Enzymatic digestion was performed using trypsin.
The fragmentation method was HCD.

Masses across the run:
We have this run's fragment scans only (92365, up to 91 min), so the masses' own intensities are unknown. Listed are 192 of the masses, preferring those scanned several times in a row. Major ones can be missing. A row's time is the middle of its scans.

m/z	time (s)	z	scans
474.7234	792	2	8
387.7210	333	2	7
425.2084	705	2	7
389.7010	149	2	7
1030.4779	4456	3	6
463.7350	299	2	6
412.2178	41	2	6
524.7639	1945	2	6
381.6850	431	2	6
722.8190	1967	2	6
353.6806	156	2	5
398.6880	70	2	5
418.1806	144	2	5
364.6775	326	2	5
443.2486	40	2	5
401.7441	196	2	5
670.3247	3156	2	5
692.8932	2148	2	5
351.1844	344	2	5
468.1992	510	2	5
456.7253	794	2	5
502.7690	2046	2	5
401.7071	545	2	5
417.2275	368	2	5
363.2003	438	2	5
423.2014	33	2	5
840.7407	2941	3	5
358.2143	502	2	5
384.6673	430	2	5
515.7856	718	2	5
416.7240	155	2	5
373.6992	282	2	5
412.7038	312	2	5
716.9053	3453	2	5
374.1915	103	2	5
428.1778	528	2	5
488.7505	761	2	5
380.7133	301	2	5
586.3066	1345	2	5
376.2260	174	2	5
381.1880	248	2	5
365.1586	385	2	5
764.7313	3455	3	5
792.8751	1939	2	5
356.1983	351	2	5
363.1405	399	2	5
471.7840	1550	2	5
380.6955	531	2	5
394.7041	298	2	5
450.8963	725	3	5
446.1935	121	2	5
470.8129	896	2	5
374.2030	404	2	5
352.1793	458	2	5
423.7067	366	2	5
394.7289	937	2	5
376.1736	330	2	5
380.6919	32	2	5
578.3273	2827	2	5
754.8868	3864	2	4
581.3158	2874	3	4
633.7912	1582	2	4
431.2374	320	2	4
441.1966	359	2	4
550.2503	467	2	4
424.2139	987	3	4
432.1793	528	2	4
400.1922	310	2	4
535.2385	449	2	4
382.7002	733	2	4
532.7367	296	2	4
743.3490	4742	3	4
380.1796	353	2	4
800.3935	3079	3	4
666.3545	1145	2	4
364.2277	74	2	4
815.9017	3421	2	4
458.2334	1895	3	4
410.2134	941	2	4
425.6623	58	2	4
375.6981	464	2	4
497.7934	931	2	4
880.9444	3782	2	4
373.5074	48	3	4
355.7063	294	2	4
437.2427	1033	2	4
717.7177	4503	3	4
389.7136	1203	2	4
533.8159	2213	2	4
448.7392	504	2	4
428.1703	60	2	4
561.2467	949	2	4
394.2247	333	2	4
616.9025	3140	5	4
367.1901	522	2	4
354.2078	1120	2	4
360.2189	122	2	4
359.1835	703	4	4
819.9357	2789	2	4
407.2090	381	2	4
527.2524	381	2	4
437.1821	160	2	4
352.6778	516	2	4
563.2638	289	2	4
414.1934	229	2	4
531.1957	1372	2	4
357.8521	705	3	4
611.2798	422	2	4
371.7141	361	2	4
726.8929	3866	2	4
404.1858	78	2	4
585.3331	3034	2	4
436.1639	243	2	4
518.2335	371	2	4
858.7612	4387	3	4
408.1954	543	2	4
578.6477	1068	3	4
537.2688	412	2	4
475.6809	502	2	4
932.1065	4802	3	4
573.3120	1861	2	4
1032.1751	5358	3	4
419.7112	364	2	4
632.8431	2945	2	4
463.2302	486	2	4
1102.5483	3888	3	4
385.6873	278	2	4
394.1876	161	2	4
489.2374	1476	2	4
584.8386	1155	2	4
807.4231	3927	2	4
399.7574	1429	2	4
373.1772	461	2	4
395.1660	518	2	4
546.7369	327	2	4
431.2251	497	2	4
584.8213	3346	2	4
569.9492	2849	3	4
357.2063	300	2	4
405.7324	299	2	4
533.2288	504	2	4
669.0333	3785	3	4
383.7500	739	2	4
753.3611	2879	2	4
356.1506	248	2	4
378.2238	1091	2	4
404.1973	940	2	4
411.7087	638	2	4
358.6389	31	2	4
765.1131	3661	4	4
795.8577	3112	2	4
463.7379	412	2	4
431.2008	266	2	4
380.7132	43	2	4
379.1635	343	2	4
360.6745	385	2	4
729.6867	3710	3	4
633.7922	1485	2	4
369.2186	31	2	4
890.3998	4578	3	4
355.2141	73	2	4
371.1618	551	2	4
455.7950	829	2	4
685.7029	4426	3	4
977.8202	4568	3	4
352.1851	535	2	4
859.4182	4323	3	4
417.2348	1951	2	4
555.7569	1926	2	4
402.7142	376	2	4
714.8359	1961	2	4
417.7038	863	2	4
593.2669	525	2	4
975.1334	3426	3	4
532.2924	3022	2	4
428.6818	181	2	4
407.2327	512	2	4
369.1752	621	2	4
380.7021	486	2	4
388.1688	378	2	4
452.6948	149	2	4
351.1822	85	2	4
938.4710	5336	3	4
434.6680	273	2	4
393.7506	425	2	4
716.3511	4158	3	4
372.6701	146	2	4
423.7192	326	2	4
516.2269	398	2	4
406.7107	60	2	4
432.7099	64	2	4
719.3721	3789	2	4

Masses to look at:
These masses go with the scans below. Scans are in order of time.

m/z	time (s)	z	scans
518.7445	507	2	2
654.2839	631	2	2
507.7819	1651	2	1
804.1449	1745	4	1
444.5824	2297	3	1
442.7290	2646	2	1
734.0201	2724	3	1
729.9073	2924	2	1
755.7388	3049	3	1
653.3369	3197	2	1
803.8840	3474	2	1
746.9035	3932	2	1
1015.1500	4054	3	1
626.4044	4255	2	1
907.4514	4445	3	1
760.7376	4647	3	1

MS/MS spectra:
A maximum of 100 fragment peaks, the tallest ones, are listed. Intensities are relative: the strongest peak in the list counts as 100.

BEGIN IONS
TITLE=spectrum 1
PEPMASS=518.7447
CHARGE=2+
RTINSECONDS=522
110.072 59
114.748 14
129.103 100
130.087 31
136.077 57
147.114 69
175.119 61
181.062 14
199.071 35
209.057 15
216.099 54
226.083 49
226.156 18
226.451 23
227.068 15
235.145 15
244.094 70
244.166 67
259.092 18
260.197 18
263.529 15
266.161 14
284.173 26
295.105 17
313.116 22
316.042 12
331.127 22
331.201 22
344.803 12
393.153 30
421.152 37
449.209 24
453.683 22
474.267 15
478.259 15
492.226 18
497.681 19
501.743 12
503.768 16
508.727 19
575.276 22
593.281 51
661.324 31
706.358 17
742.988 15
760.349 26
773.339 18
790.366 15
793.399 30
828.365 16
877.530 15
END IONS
Ions assigned:
- 147.114: y1
- 284.173: y2
- 478.259: y4
- 593.281: y5
- 793.399: y7
- 244.094: b2
- 331.127: b3
- 129.103: y1-H2O
- 130.087: y1-NH3
- 266.161: y2-H2O
- 226.083: b2-H2O
- 227.068: b2-NH3
- 313.116: b3-H2O
- 216.099: a2
- 110.072: H immonium
Likeliest peptide: NESIN(+0.98)GHHK
Estimated probability: 99%
Close rivals: none

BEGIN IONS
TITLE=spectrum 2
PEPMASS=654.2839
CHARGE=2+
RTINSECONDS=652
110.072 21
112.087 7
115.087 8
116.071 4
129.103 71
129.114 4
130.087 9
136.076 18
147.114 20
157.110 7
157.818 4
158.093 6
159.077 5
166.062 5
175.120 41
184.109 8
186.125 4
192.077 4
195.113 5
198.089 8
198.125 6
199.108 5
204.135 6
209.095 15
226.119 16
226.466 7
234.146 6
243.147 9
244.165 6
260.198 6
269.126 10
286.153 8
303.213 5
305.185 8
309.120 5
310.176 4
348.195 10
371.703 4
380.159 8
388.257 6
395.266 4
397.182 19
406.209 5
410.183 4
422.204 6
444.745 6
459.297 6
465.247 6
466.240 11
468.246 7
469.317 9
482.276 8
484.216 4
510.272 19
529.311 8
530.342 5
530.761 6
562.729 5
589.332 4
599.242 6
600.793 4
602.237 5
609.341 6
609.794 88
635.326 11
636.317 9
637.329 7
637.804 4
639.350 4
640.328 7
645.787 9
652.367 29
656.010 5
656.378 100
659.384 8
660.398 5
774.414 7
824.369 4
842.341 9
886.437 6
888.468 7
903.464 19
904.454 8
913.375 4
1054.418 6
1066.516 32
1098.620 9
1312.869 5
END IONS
Ions assigned:
- 175.120: y1
- 466.240: y4
- 824.369: y8
- 1054.418: y10
- 484.216: b4
- 599.242: b5
- 842.341: b8
- 913.375: b9
- 157.110: y1-H2O
- 158.093: y1-NH3
- 129.114: a1
- 645.787: precursor-NH3(2+)
- 112.087: R-NH3 immonium
- 136.076: Y immonium
Likeliest peptide: RPDDDAGDAYGR
Estimated probability: 90%
Close rivals: none

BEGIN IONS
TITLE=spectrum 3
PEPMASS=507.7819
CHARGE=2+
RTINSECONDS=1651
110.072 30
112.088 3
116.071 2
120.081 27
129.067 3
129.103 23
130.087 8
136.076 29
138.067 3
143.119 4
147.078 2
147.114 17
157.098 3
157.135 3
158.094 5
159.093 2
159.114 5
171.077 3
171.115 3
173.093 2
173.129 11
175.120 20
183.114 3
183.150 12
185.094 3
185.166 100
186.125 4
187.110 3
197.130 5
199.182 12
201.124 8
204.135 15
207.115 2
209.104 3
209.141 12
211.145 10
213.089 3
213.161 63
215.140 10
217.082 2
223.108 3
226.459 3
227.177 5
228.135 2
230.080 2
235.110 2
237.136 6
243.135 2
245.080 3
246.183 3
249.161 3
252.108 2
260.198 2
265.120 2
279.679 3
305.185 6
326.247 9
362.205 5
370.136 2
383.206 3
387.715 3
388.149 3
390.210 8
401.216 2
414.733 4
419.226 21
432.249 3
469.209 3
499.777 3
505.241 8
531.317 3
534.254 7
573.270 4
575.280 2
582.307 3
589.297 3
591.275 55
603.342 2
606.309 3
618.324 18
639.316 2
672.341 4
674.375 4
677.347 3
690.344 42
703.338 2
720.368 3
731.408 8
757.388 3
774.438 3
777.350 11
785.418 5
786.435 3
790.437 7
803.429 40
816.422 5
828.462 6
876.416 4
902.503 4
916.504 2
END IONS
Ions assigned:
- 175.120: y1
- 390.210: y4
- 505.241: y5
- 618.324: y6
- 731.408: y7
- 828.462: y8
- 414.733: y8(2+)
- 187.110: b2
- 158.094: y1-NH3
- 159.114: a2
- 112.088: R-NH3 immonium
Likeliest peptide: VSPLLDGSAR
Estimated probability: 90%
Close rivals: none

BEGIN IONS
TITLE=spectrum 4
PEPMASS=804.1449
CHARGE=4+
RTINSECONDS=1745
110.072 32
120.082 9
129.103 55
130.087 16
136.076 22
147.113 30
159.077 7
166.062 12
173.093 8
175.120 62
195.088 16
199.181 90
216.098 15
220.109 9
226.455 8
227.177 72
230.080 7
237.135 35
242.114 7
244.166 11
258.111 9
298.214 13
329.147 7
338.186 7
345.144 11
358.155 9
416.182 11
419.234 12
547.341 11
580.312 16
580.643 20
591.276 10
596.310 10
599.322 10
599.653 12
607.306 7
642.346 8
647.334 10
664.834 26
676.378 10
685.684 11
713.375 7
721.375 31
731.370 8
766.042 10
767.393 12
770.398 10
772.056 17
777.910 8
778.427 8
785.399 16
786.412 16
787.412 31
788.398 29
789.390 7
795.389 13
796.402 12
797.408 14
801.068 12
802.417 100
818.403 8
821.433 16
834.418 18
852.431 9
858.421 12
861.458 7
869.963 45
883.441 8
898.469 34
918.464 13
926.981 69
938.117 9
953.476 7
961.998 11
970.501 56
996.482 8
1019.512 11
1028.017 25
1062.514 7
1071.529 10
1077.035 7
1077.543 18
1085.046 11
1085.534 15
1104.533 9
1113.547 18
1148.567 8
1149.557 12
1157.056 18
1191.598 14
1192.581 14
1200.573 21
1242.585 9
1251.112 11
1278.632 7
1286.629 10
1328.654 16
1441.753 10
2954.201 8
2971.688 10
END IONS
Ions assigned: no ion series assigned
Likeliest peptide: unidentified

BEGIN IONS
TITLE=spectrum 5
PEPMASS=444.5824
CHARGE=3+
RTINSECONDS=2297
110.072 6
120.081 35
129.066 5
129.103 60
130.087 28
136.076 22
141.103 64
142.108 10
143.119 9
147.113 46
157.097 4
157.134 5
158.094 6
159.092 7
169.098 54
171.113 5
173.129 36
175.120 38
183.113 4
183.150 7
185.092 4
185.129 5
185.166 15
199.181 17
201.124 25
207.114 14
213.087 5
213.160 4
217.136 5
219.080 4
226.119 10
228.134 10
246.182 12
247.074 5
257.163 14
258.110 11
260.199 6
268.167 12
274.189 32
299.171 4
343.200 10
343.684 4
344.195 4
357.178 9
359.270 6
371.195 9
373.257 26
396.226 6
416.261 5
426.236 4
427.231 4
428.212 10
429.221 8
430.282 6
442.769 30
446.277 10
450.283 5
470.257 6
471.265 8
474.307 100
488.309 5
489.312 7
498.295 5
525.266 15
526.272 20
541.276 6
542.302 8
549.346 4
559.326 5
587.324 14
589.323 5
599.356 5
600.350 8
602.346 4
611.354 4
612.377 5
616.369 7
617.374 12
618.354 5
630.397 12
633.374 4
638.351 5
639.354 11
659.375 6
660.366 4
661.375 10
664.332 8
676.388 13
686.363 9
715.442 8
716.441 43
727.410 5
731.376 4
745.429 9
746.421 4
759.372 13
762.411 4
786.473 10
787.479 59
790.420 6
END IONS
Ions assigned:
- 175.120: y1
- 274.189: y2
- 373.257: y3
- 474.307: y4
- 630.397: y6
- 745.429: y7
- 343.200: b3
- 587.324: b5
- 759.372: b7
- 158.094: y1-NH3
- 257.163: y2-NH3
- 612.377: y6-H2O
- 727.410: y7-H2O
- 731.376: a7
Likeliest peptide: KVDMLDGVTVVR
Estimated probability: 99%
Close rivals: none

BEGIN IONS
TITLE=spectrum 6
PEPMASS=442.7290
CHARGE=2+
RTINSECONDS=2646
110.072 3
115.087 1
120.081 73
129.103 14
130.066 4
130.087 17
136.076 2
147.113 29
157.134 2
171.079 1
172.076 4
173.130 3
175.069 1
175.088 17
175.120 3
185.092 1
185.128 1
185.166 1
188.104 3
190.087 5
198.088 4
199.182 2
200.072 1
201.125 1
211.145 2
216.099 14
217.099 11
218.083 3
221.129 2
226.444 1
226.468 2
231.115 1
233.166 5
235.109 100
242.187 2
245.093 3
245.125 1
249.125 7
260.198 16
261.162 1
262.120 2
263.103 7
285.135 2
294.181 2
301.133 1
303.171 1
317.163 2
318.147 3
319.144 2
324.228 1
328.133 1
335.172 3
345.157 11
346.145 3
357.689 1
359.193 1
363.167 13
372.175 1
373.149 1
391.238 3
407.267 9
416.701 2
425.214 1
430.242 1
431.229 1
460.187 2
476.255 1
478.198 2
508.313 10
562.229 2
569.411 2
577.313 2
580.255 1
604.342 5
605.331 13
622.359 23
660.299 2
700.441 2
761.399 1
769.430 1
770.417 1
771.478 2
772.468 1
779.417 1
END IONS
Ions assigned:
- 147.113: y1
- 260.198: y2
- 407.267: y3
- 508.313: y4
- 622.359: y5
- 769.430: y6
- 263.103: b2
- 478.198: b4
- 129.103: y1-H2O
- 130.087: y1-NH3
- 242.187: y2-H2O
- 604.342: y5-H2O
- 605.331: y5-NH3
- 303.171: y5-NH3(2+)
- 245.093: b2-H2O
- 460.187: b4-H2O
- 235.109: a2
- 188.104: NT-CO internal
- 198.088: NT-H2O internal
- 216.099: NT internal
- 221.129: TF-CO internal
- 231.115: TF-H2O internal
- 233.166: FI-CO internal
- 249.125: TF internal
- 261.162: FI internal
- 262.120: FN internal
- 345.157: FNT-H2O internal
- 363.167: FNT internal
- 476.255: NTFI internal
- 120.081: F immonium
Likeliest peptide: DFNTFIK
Estimated probability: 95%
Close rivals: none

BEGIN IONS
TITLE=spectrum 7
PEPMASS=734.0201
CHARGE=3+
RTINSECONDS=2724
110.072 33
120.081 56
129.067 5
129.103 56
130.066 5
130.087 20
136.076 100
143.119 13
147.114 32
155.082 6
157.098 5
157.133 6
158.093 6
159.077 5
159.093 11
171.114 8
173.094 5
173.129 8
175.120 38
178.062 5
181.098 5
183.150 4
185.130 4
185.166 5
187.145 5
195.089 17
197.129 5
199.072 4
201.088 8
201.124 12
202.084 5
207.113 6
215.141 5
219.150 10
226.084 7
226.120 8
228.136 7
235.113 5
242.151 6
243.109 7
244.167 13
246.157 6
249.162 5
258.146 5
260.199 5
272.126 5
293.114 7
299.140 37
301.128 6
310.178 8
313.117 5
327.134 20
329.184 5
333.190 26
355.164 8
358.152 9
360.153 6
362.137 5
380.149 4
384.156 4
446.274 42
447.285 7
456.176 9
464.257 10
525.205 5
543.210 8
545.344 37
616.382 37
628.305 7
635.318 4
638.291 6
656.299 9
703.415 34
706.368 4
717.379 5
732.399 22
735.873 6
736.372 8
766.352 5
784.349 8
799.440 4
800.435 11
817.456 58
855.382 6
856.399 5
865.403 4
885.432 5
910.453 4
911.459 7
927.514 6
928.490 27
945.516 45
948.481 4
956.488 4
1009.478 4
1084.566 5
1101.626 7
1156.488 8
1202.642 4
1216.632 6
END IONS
Ions assigned:
- 175.120: y1
- 246.157: y2
- 333.190: y3
- 446.274: y4
- 545.344: y5
- 616.382: y6
- 703.415: y7
- 817.456: y8
- 945.516: y9
- 1216.632: y12
- 327.134: b2
- 456.176: b3
- 543.210: b4
- 656.299: b5
- 784.349: b6
- 855.382: b7
- 1156.488: b10
- 158.093: y1-NH3
- 799.440: y8-H2O
- 800.435: y8-NH3
- 927.514: y9-H2O
- 928.490: y9-NH3
- 464.257: y9-H2O(2+)
- 525.205: b4-H2O
- 638.291: b5-H2O
- 766.352: b6-H2O
- 299.140: a2
- 628.305: a5
- 129.103: GV-CO internal
- 143.119: AV-CO internal
- 157.098: GV internal
- 159.077: SA internal
- 171.114: AV internal
- 173.094: AE-CO internal
- 173.129: SL-CO internal
- 201.088: AE internal
- 201.124: SL internal
- 202.084: NS internal
- 228.136: VQ internal
- 242.151: LQ internal
- 243.109: QN internal
- 258.146: SAV internal
- 272.126: DGV internal
- 293.114: YE internal
- 329.184: SLQ internal
- 362.137: YES-H2O internal
- 380.149: YES internal
- 136.076: Y immonium
Likeliest peptide: YYESLQAEDGVQNSAVLSAR
Estimated probability: 99%
Close rivals: none

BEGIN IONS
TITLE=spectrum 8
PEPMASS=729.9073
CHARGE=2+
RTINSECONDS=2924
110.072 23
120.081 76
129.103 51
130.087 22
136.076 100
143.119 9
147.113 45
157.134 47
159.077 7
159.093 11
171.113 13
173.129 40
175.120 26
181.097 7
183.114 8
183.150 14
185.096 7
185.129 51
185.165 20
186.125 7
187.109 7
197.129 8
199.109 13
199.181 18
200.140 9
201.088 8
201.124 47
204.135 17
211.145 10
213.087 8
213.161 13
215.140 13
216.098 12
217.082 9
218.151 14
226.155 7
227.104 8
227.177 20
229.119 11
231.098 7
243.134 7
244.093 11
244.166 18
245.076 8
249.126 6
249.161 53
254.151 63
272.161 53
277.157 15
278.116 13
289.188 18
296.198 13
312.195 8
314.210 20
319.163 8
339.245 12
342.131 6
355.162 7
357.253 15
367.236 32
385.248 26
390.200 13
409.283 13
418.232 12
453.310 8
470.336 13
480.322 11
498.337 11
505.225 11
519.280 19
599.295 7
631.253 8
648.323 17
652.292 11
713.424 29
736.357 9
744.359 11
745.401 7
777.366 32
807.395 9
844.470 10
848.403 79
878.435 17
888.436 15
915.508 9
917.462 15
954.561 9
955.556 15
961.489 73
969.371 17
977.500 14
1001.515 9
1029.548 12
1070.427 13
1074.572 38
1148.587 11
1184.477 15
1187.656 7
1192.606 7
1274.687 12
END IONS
Ions assigned:
- 147.113: y1
- 218.151: y2
- 289.188: y3
- 418.232: y4
- 519.280: y5
- 648.323: y6
- 777.366: y7
- 848.403: y8
- 961.489: y9
- 1074.572: y10
- 1187.656: y11
- 1274.687: y12
- 185.129: b2
- 272.161: b3
- 385.248: b4
- 129.103: y1-H2O
- 130.087: y1-NH3
- 200.140: y2-H2O
- 201.124: y2-NH3
- 254.151: b3-H2O
- 367.236: b4-H2O
- 480.322: b5-H2O
- 157.134: a2
- 244.166: a3
- 357.253: a4
- 296.198: SLL-H2O internal
- 314.210: SLL internal
Likeliest peptide: LASLLLAEETEAAK
Estimated probability: 99%
Close rivals: none
Probable co-eluting peptide: TPIFIGSPEEIEK (2+), giving b2 199.109, b3 312.195, y8 888.436, y9 1001.515, y10 1148.587

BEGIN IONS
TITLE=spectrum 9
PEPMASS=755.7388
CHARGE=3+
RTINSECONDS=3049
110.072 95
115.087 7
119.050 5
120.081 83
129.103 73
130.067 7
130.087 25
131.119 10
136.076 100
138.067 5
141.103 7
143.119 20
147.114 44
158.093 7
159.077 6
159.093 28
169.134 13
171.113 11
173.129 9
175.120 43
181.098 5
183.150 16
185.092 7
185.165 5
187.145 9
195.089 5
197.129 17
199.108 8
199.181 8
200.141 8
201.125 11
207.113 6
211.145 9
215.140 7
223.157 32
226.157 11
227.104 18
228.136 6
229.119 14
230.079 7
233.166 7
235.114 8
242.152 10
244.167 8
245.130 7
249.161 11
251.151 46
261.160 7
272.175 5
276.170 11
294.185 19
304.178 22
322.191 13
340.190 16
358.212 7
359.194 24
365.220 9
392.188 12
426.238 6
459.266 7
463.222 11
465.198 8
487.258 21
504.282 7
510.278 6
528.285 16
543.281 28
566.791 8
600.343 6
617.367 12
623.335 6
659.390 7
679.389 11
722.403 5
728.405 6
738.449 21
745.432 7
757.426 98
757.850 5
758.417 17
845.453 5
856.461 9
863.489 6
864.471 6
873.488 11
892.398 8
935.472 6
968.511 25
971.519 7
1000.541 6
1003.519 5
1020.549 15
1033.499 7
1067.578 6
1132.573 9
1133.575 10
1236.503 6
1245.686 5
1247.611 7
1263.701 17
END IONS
Ions assigned:
- 147.114: y1
- 504.282: y4
- 617.367: y5
- 745.432: y6
- 873.488: y7
- 1020.549: y8
- 226.157: b2
- 1132.573: b10
- 566.791: b10(2+)
- 1245.686: b11
- 623.335: b11(2+)
- 129.103: y1-H2O
- 130.087: y1-NH3
- 358.212: y3-H2O
- 359.194: y3-NH3
- 487.258: y4-NH3
- 600.343: y5-NH3
- 728.405: y6-NH3
- 856.461: y7-NH3
- 1003.519: y8-NH3
- 459.266: b4-NH3
- 1000.541: b9-H2O
- 110.072: H immonium
- 120.081: F immonium
- 1133.575: b10 iso1
Likeliest peptide: KPHLIQDADNLFQQLQQTK
Estimated probability: 90%
Close rivals: none
Probable co-eluting peptide: HLAPFLPSHPVVPTGGIPSPDK (3+), giving b2 251.151, b3 322.191, y5 543.281, y10 968.511, y11 1067.578, y13 1263.701

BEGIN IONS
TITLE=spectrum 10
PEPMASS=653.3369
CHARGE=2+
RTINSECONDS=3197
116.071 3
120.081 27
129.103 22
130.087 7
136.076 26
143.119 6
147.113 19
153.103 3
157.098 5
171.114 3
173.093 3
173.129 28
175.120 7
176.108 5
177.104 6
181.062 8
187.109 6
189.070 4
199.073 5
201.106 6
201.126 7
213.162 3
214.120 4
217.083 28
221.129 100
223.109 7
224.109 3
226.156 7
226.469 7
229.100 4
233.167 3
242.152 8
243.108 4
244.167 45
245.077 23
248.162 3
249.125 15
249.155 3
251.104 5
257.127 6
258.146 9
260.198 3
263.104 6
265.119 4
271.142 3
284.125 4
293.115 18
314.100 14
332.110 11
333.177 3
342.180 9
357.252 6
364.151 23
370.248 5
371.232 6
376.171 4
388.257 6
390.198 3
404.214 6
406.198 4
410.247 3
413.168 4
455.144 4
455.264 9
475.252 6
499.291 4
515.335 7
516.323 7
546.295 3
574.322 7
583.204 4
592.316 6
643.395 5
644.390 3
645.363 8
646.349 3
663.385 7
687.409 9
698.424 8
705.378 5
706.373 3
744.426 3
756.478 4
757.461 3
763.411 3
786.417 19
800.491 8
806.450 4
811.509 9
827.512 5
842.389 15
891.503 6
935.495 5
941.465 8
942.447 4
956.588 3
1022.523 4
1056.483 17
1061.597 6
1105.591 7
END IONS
Ions assigned:
- 147.113: y1
- 244.167: y2
- 357.252: y3
- 698.424: y6
- 811.509: y7
- 1061.597: y9
- 245.077: b2
- 332.110: b3
- 129.103: y1-H2O
- 130.087: y1-NH3
- 226.156: y2-H2O
- 314.100: b3-H2O
- 217.083: a2
- 342.180: QNV internal
- 455.264: LQNV internal
- 136.076: Y immonium
Likeliest peptide: DESYLQNVIPK
Estimated probability: 99%
Close rivals: none

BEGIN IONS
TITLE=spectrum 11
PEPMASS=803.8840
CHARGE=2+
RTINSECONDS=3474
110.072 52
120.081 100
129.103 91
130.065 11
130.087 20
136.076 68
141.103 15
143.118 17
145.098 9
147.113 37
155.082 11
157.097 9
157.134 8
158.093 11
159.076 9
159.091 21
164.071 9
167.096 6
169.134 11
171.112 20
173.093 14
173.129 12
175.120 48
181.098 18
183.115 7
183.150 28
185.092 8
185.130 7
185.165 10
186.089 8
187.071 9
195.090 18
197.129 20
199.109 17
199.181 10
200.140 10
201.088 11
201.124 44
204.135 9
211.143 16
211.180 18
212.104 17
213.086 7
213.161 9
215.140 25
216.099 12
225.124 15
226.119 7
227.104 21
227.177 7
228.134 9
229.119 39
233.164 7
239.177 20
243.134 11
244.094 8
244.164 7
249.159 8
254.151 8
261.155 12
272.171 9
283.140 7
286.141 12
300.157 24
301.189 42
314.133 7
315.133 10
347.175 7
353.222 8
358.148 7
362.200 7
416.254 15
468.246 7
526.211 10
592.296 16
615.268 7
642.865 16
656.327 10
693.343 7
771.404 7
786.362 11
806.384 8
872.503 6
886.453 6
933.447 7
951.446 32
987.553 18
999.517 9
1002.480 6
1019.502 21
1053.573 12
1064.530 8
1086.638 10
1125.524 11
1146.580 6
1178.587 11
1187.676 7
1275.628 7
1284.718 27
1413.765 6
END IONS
Ions assigned:
- 147.113: y1
- 261.155: y2
- 592.296: y5
- 951.446: y8
- 1064.530: y9
- 229.119: b2
- 300.157: b3
- 656.327: b6
- 129.103: y1-H2O
- 130.087: y1-NH3
- 526.211: b5-NH3
- 786.362: b7-NH3
- 201.124: a2
- 314.133: PDT internal
- 315.133: AEN internal
- 120.081: F immonium
Likeliest peptide: DLAENLFPDTETNK
Estimated probability: 99%
Close rivals: none

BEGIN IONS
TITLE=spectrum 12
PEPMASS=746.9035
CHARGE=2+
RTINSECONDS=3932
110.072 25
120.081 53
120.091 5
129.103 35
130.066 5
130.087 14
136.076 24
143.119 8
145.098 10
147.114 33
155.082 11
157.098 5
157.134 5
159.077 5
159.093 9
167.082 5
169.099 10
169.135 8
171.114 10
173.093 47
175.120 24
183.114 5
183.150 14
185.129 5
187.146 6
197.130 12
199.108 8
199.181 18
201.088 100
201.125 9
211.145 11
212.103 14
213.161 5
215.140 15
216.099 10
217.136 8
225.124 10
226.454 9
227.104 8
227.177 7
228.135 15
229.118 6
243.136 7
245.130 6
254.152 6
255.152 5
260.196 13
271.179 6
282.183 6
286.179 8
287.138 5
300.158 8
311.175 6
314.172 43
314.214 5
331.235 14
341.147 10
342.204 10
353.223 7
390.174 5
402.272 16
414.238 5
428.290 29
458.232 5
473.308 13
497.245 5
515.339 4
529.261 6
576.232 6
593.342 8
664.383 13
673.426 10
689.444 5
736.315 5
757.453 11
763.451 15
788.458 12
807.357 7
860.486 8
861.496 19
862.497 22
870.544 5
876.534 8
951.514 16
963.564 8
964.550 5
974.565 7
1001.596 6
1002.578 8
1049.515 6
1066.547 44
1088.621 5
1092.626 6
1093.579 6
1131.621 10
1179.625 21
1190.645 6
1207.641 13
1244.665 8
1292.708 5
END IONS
Ions assigned:
- 147.114: y1
- 260.196: y2
- 331.235: y3
- 402.272: y4
- 473.308: y5
- 673.426: y7
- 788.458: y8
- 951.514: y9
- 1066.547: y10
- 1179.625: y11
- 1292.708: y12
- 201.088: b2
- 314.172: b3
- 129.103: y1-H2O
- 130.087: y1-NH3
- 1049.515: y10-NH3
- 173.093: a2
- 286.179: a3
- 342.204: LLD internal
- 136.076: Y immonium
Likeliest peptide: AELLDYDSLAAAIK
Estimated probability: 90%
Close rivals: none

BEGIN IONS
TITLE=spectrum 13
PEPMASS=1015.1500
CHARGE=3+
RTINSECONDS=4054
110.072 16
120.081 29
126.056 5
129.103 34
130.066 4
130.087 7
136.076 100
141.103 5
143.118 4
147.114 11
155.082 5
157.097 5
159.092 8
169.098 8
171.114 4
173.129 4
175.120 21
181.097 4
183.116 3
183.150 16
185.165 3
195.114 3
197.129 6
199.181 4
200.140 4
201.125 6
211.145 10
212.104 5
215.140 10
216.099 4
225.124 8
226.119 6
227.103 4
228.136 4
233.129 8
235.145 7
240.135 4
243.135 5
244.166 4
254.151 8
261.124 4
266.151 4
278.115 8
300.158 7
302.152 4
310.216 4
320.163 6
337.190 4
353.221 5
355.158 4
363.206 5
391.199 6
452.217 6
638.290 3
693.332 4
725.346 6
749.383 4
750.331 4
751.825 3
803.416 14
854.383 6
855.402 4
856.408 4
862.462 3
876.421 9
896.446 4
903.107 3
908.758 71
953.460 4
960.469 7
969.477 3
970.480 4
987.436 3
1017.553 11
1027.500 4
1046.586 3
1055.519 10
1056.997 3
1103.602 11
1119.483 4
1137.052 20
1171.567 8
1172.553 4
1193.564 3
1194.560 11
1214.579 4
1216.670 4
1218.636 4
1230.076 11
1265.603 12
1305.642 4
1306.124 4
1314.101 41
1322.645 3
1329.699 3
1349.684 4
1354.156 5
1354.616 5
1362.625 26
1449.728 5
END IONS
Ions assigned:
- 175.120: y1
- 725.346: y6
- 854.383: y7
- 953.460: y8
- 1449.728: y13
- 803.416: y14(2+)
- 896.446: y16(2+)
- 1055.519: y19(2+)
- 1137.052: y20(2+)
- 1194.560: y21(2+)
- 1230.076: y22(2+)
- 1265.603: y23(2+)
- 1314.101: y24(2+)
- 1362.625: y25(2+)
- 157.097: b2
- 320.163: b3
- 1354.156: y25-NH3(2+)
- 302.152: b3-H2O
- 129.103: a2
- 141.103: PA-CO internal
- 169.098: PA internal
- 195.114: PP internal
- 200.140: NL-CO internal
- 216.099: TN internal
- 228.136: NL internal
- 233.129: YP-CO internal
- 240.135: PAA internal
- 261.124: YP internal
- 266.151: PPA internal
- 300.158: VEA internal
- 337.190: PPAA internal
- 452.217: PPAAD internal
- 120.081: F immonium
- 136.076: Y immonium
Likeliest peptide: GVYPPAADYGNFADRPATNLVEAFSNMR
Estimated probability: 99%
Close rivals: none

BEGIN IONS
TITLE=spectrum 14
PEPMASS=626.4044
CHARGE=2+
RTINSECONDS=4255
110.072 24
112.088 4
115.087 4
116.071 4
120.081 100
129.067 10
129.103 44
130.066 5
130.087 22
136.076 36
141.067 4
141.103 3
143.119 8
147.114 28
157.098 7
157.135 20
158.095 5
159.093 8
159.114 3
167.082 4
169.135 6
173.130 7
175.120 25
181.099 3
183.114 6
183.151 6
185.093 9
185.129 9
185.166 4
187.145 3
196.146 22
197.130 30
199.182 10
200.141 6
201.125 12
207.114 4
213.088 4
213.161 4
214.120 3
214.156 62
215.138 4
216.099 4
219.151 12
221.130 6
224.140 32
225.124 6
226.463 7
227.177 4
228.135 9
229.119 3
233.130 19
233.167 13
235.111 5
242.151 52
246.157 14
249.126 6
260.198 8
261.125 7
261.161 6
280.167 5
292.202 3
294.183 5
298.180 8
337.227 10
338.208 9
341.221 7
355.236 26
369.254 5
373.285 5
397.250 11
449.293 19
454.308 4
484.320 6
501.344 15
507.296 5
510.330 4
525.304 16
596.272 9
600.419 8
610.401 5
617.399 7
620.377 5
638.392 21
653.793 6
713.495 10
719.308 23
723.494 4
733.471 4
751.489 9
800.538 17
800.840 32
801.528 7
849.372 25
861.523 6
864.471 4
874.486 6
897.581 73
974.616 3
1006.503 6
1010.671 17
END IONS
Ions assigned:
- 147.114: y1
- 260.198: y2
- 373.285: y3
- 501.344: y4
- 600.419: y5
- 713.495: y6
- 800.538: y7
- 897.581: y8
- 449.293: y8(2+)
- 1010.671: y9
- 242.151: b2
- 355.236: b3
- 129.103: y1-H2O
- 130.087: y1-NH3
- 484.320: y4-NH3
- 224.140: b2-H2O
- 225.124: b2-NH3
- 337.227: b3-H2O
- 338.208: b3-NH3
- 733.471: b7-H2O
- 861.523: b8-H2O
- 974.616: b9-H2O
- 214.156: a2
- 617.399: precursor-H2O(2+)
- 280.167: LPS-H2O internal
- 298.180: LPS internal
- 341.221: LVQ internal
- 397.250: PSLV internal
- 454.308: LVQL internal
- 525.304: PSLVQ internal
- 638.392: PSLVQL internal
Likeliest peptide: QLLPSLVQLLK
Estimated probability: 95%
Close rivals: QLLPSIVQLLK, probability 5%

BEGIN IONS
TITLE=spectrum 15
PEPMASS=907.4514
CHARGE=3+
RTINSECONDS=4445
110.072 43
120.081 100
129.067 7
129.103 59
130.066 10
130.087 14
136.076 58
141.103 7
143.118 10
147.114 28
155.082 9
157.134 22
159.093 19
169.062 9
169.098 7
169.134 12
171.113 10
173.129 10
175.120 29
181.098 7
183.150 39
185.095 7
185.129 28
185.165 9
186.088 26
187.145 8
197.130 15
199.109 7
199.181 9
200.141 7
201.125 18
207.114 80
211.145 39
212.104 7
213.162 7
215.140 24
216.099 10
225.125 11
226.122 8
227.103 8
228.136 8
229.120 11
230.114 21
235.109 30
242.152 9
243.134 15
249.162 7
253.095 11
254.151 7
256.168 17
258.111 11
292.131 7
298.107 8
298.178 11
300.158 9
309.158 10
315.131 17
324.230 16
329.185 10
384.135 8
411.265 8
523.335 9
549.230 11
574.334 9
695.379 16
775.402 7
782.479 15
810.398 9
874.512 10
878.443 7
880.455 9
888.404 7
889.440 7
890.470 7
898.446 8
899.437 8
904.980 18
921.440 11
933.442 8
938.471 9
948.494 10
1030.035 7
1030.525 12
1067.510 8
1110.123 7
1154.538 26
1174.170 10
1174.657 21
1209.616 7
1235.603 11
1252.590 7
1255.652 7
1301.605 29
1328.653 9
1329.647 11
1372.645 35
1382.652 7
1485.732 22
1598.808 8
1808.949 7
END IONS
Ions assigned:
- 147.114: y1
- 523.335: y4
- 695.379: y6
- 810.398: y7
- 938.471: y8
- 1067.510: y9
- 1154.538: y10
- 1301.605: y11
- 1372.645: y12
- 1485.732: y13
- 1598.808: y14
- 1808.949: y16
- 904.980: y16(2+)
- 948.494: y17(2+)
- 1030.035: y18(2+)
- 878.443: y23(3+)
- 235.109: b2
- 292.131: b3
- 549.230: b5
- 129.103: y1-H2O
- 130.087: y1-NH3
- 921.440: y8-NH3
- 207.114: a2
- 298.178: SPL internal
- 315.131: GQE internal
- 324.230: PLL internal
- 411.265: SPLL internal
- 120.081: F immonium
- 136.076: Y immonium
Likeliest peptide: SFGQEIYSPLLLAFSEQDGDKFTK
Estimated probability: 99%
Close rivals: none

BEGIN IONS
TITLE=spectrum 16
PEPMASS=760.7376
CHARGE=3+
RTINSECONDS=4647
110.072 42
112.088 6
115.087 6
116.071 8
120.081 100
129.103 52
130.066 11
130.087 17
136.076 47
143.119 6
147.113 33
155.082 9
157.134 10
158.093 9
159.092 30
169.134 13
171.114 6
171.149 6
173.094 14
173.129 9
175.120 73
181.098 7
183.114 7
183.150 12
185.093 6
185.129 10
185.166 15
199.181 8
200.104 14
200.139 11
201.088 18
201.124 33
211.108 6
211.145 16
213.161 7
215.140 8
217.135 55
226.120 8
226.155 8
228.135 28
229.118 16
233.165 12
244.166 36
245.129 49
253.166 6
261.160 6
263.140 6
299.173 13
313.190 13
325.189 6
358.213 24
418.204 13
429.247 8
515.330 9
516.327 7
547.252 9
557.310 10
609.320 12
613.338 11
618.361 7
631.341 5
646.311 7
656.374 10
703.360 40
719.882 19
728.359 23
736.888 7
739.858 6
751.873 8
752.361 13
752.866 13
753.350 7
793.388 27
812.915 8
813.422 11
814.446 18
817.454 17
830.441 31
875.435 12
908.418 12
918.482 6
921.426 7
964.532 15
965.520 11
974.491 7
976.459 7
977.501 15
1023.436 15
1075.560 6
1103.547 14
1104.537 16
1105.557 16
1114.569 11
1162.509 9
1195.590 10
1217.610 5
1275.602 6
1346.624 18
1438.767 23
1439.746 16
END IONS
Ions assigned:
- 147.113: y1
- 244.166: y2
- 618.361: y5
- 830.441: y7
- 977.501: y8
- 1114.569: y9
- 1438.767: y13
- 719.882: y13(2+)
- 812.915: y14(2+)
- 245.129: b2
- 358.213: b3
- 429.247: b4
- 557.310: b5
- 656.374: b6
- 129.103: y1-H2O
- 130.087: y1-NH3
- 226.155: y2-H2O
- 813.422: y7-NH3
- 217.135: a2
- 226.120: PGA internal
- 228.135: GAV internal
- 299.173: AQV internal
- 313.190: LAQ internal
- 325.189: LNP internal
- 110.072: H immonium
- 120.081: F immonium
- 159.092: W immonium
Likeliest peptide: PFLAQVWPGAVHFPDFLNPK
Estimated probability: 98%
Close rivals: none

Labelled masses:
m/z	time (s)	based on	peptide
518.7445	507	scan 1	NESIN(+0.98)GHHK
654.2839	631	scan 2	RPDDDAGDAYGR
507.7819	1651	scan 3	VSPLLDGSAR
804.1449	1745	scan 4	unknown
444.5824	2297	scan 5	KVDMLDGVTVVR
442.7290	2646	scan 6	DFNTFIK
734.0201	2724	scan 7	YYESLQAEDGVQNSAVLSAR
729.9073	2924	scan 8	LASLLLAEETEAAK
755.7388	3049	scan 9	KPHLIQDADNLFQQLQQTK
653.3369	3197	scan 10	DESYLQNVIPK
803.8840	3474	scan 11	DLAENLFPDTETNK
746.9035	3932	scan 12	AELLDYDSLAAAIK
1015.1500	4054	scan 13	GVYPPAADYGNFADRPATNLVEAFSNMR
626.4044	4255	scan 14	QLLPSLVQLLK
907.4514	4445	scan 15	SFGQEIYSPLLLAFSEQDGDKFTK
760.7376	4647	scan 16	PFLAQVWPGAVHFPDFLNPK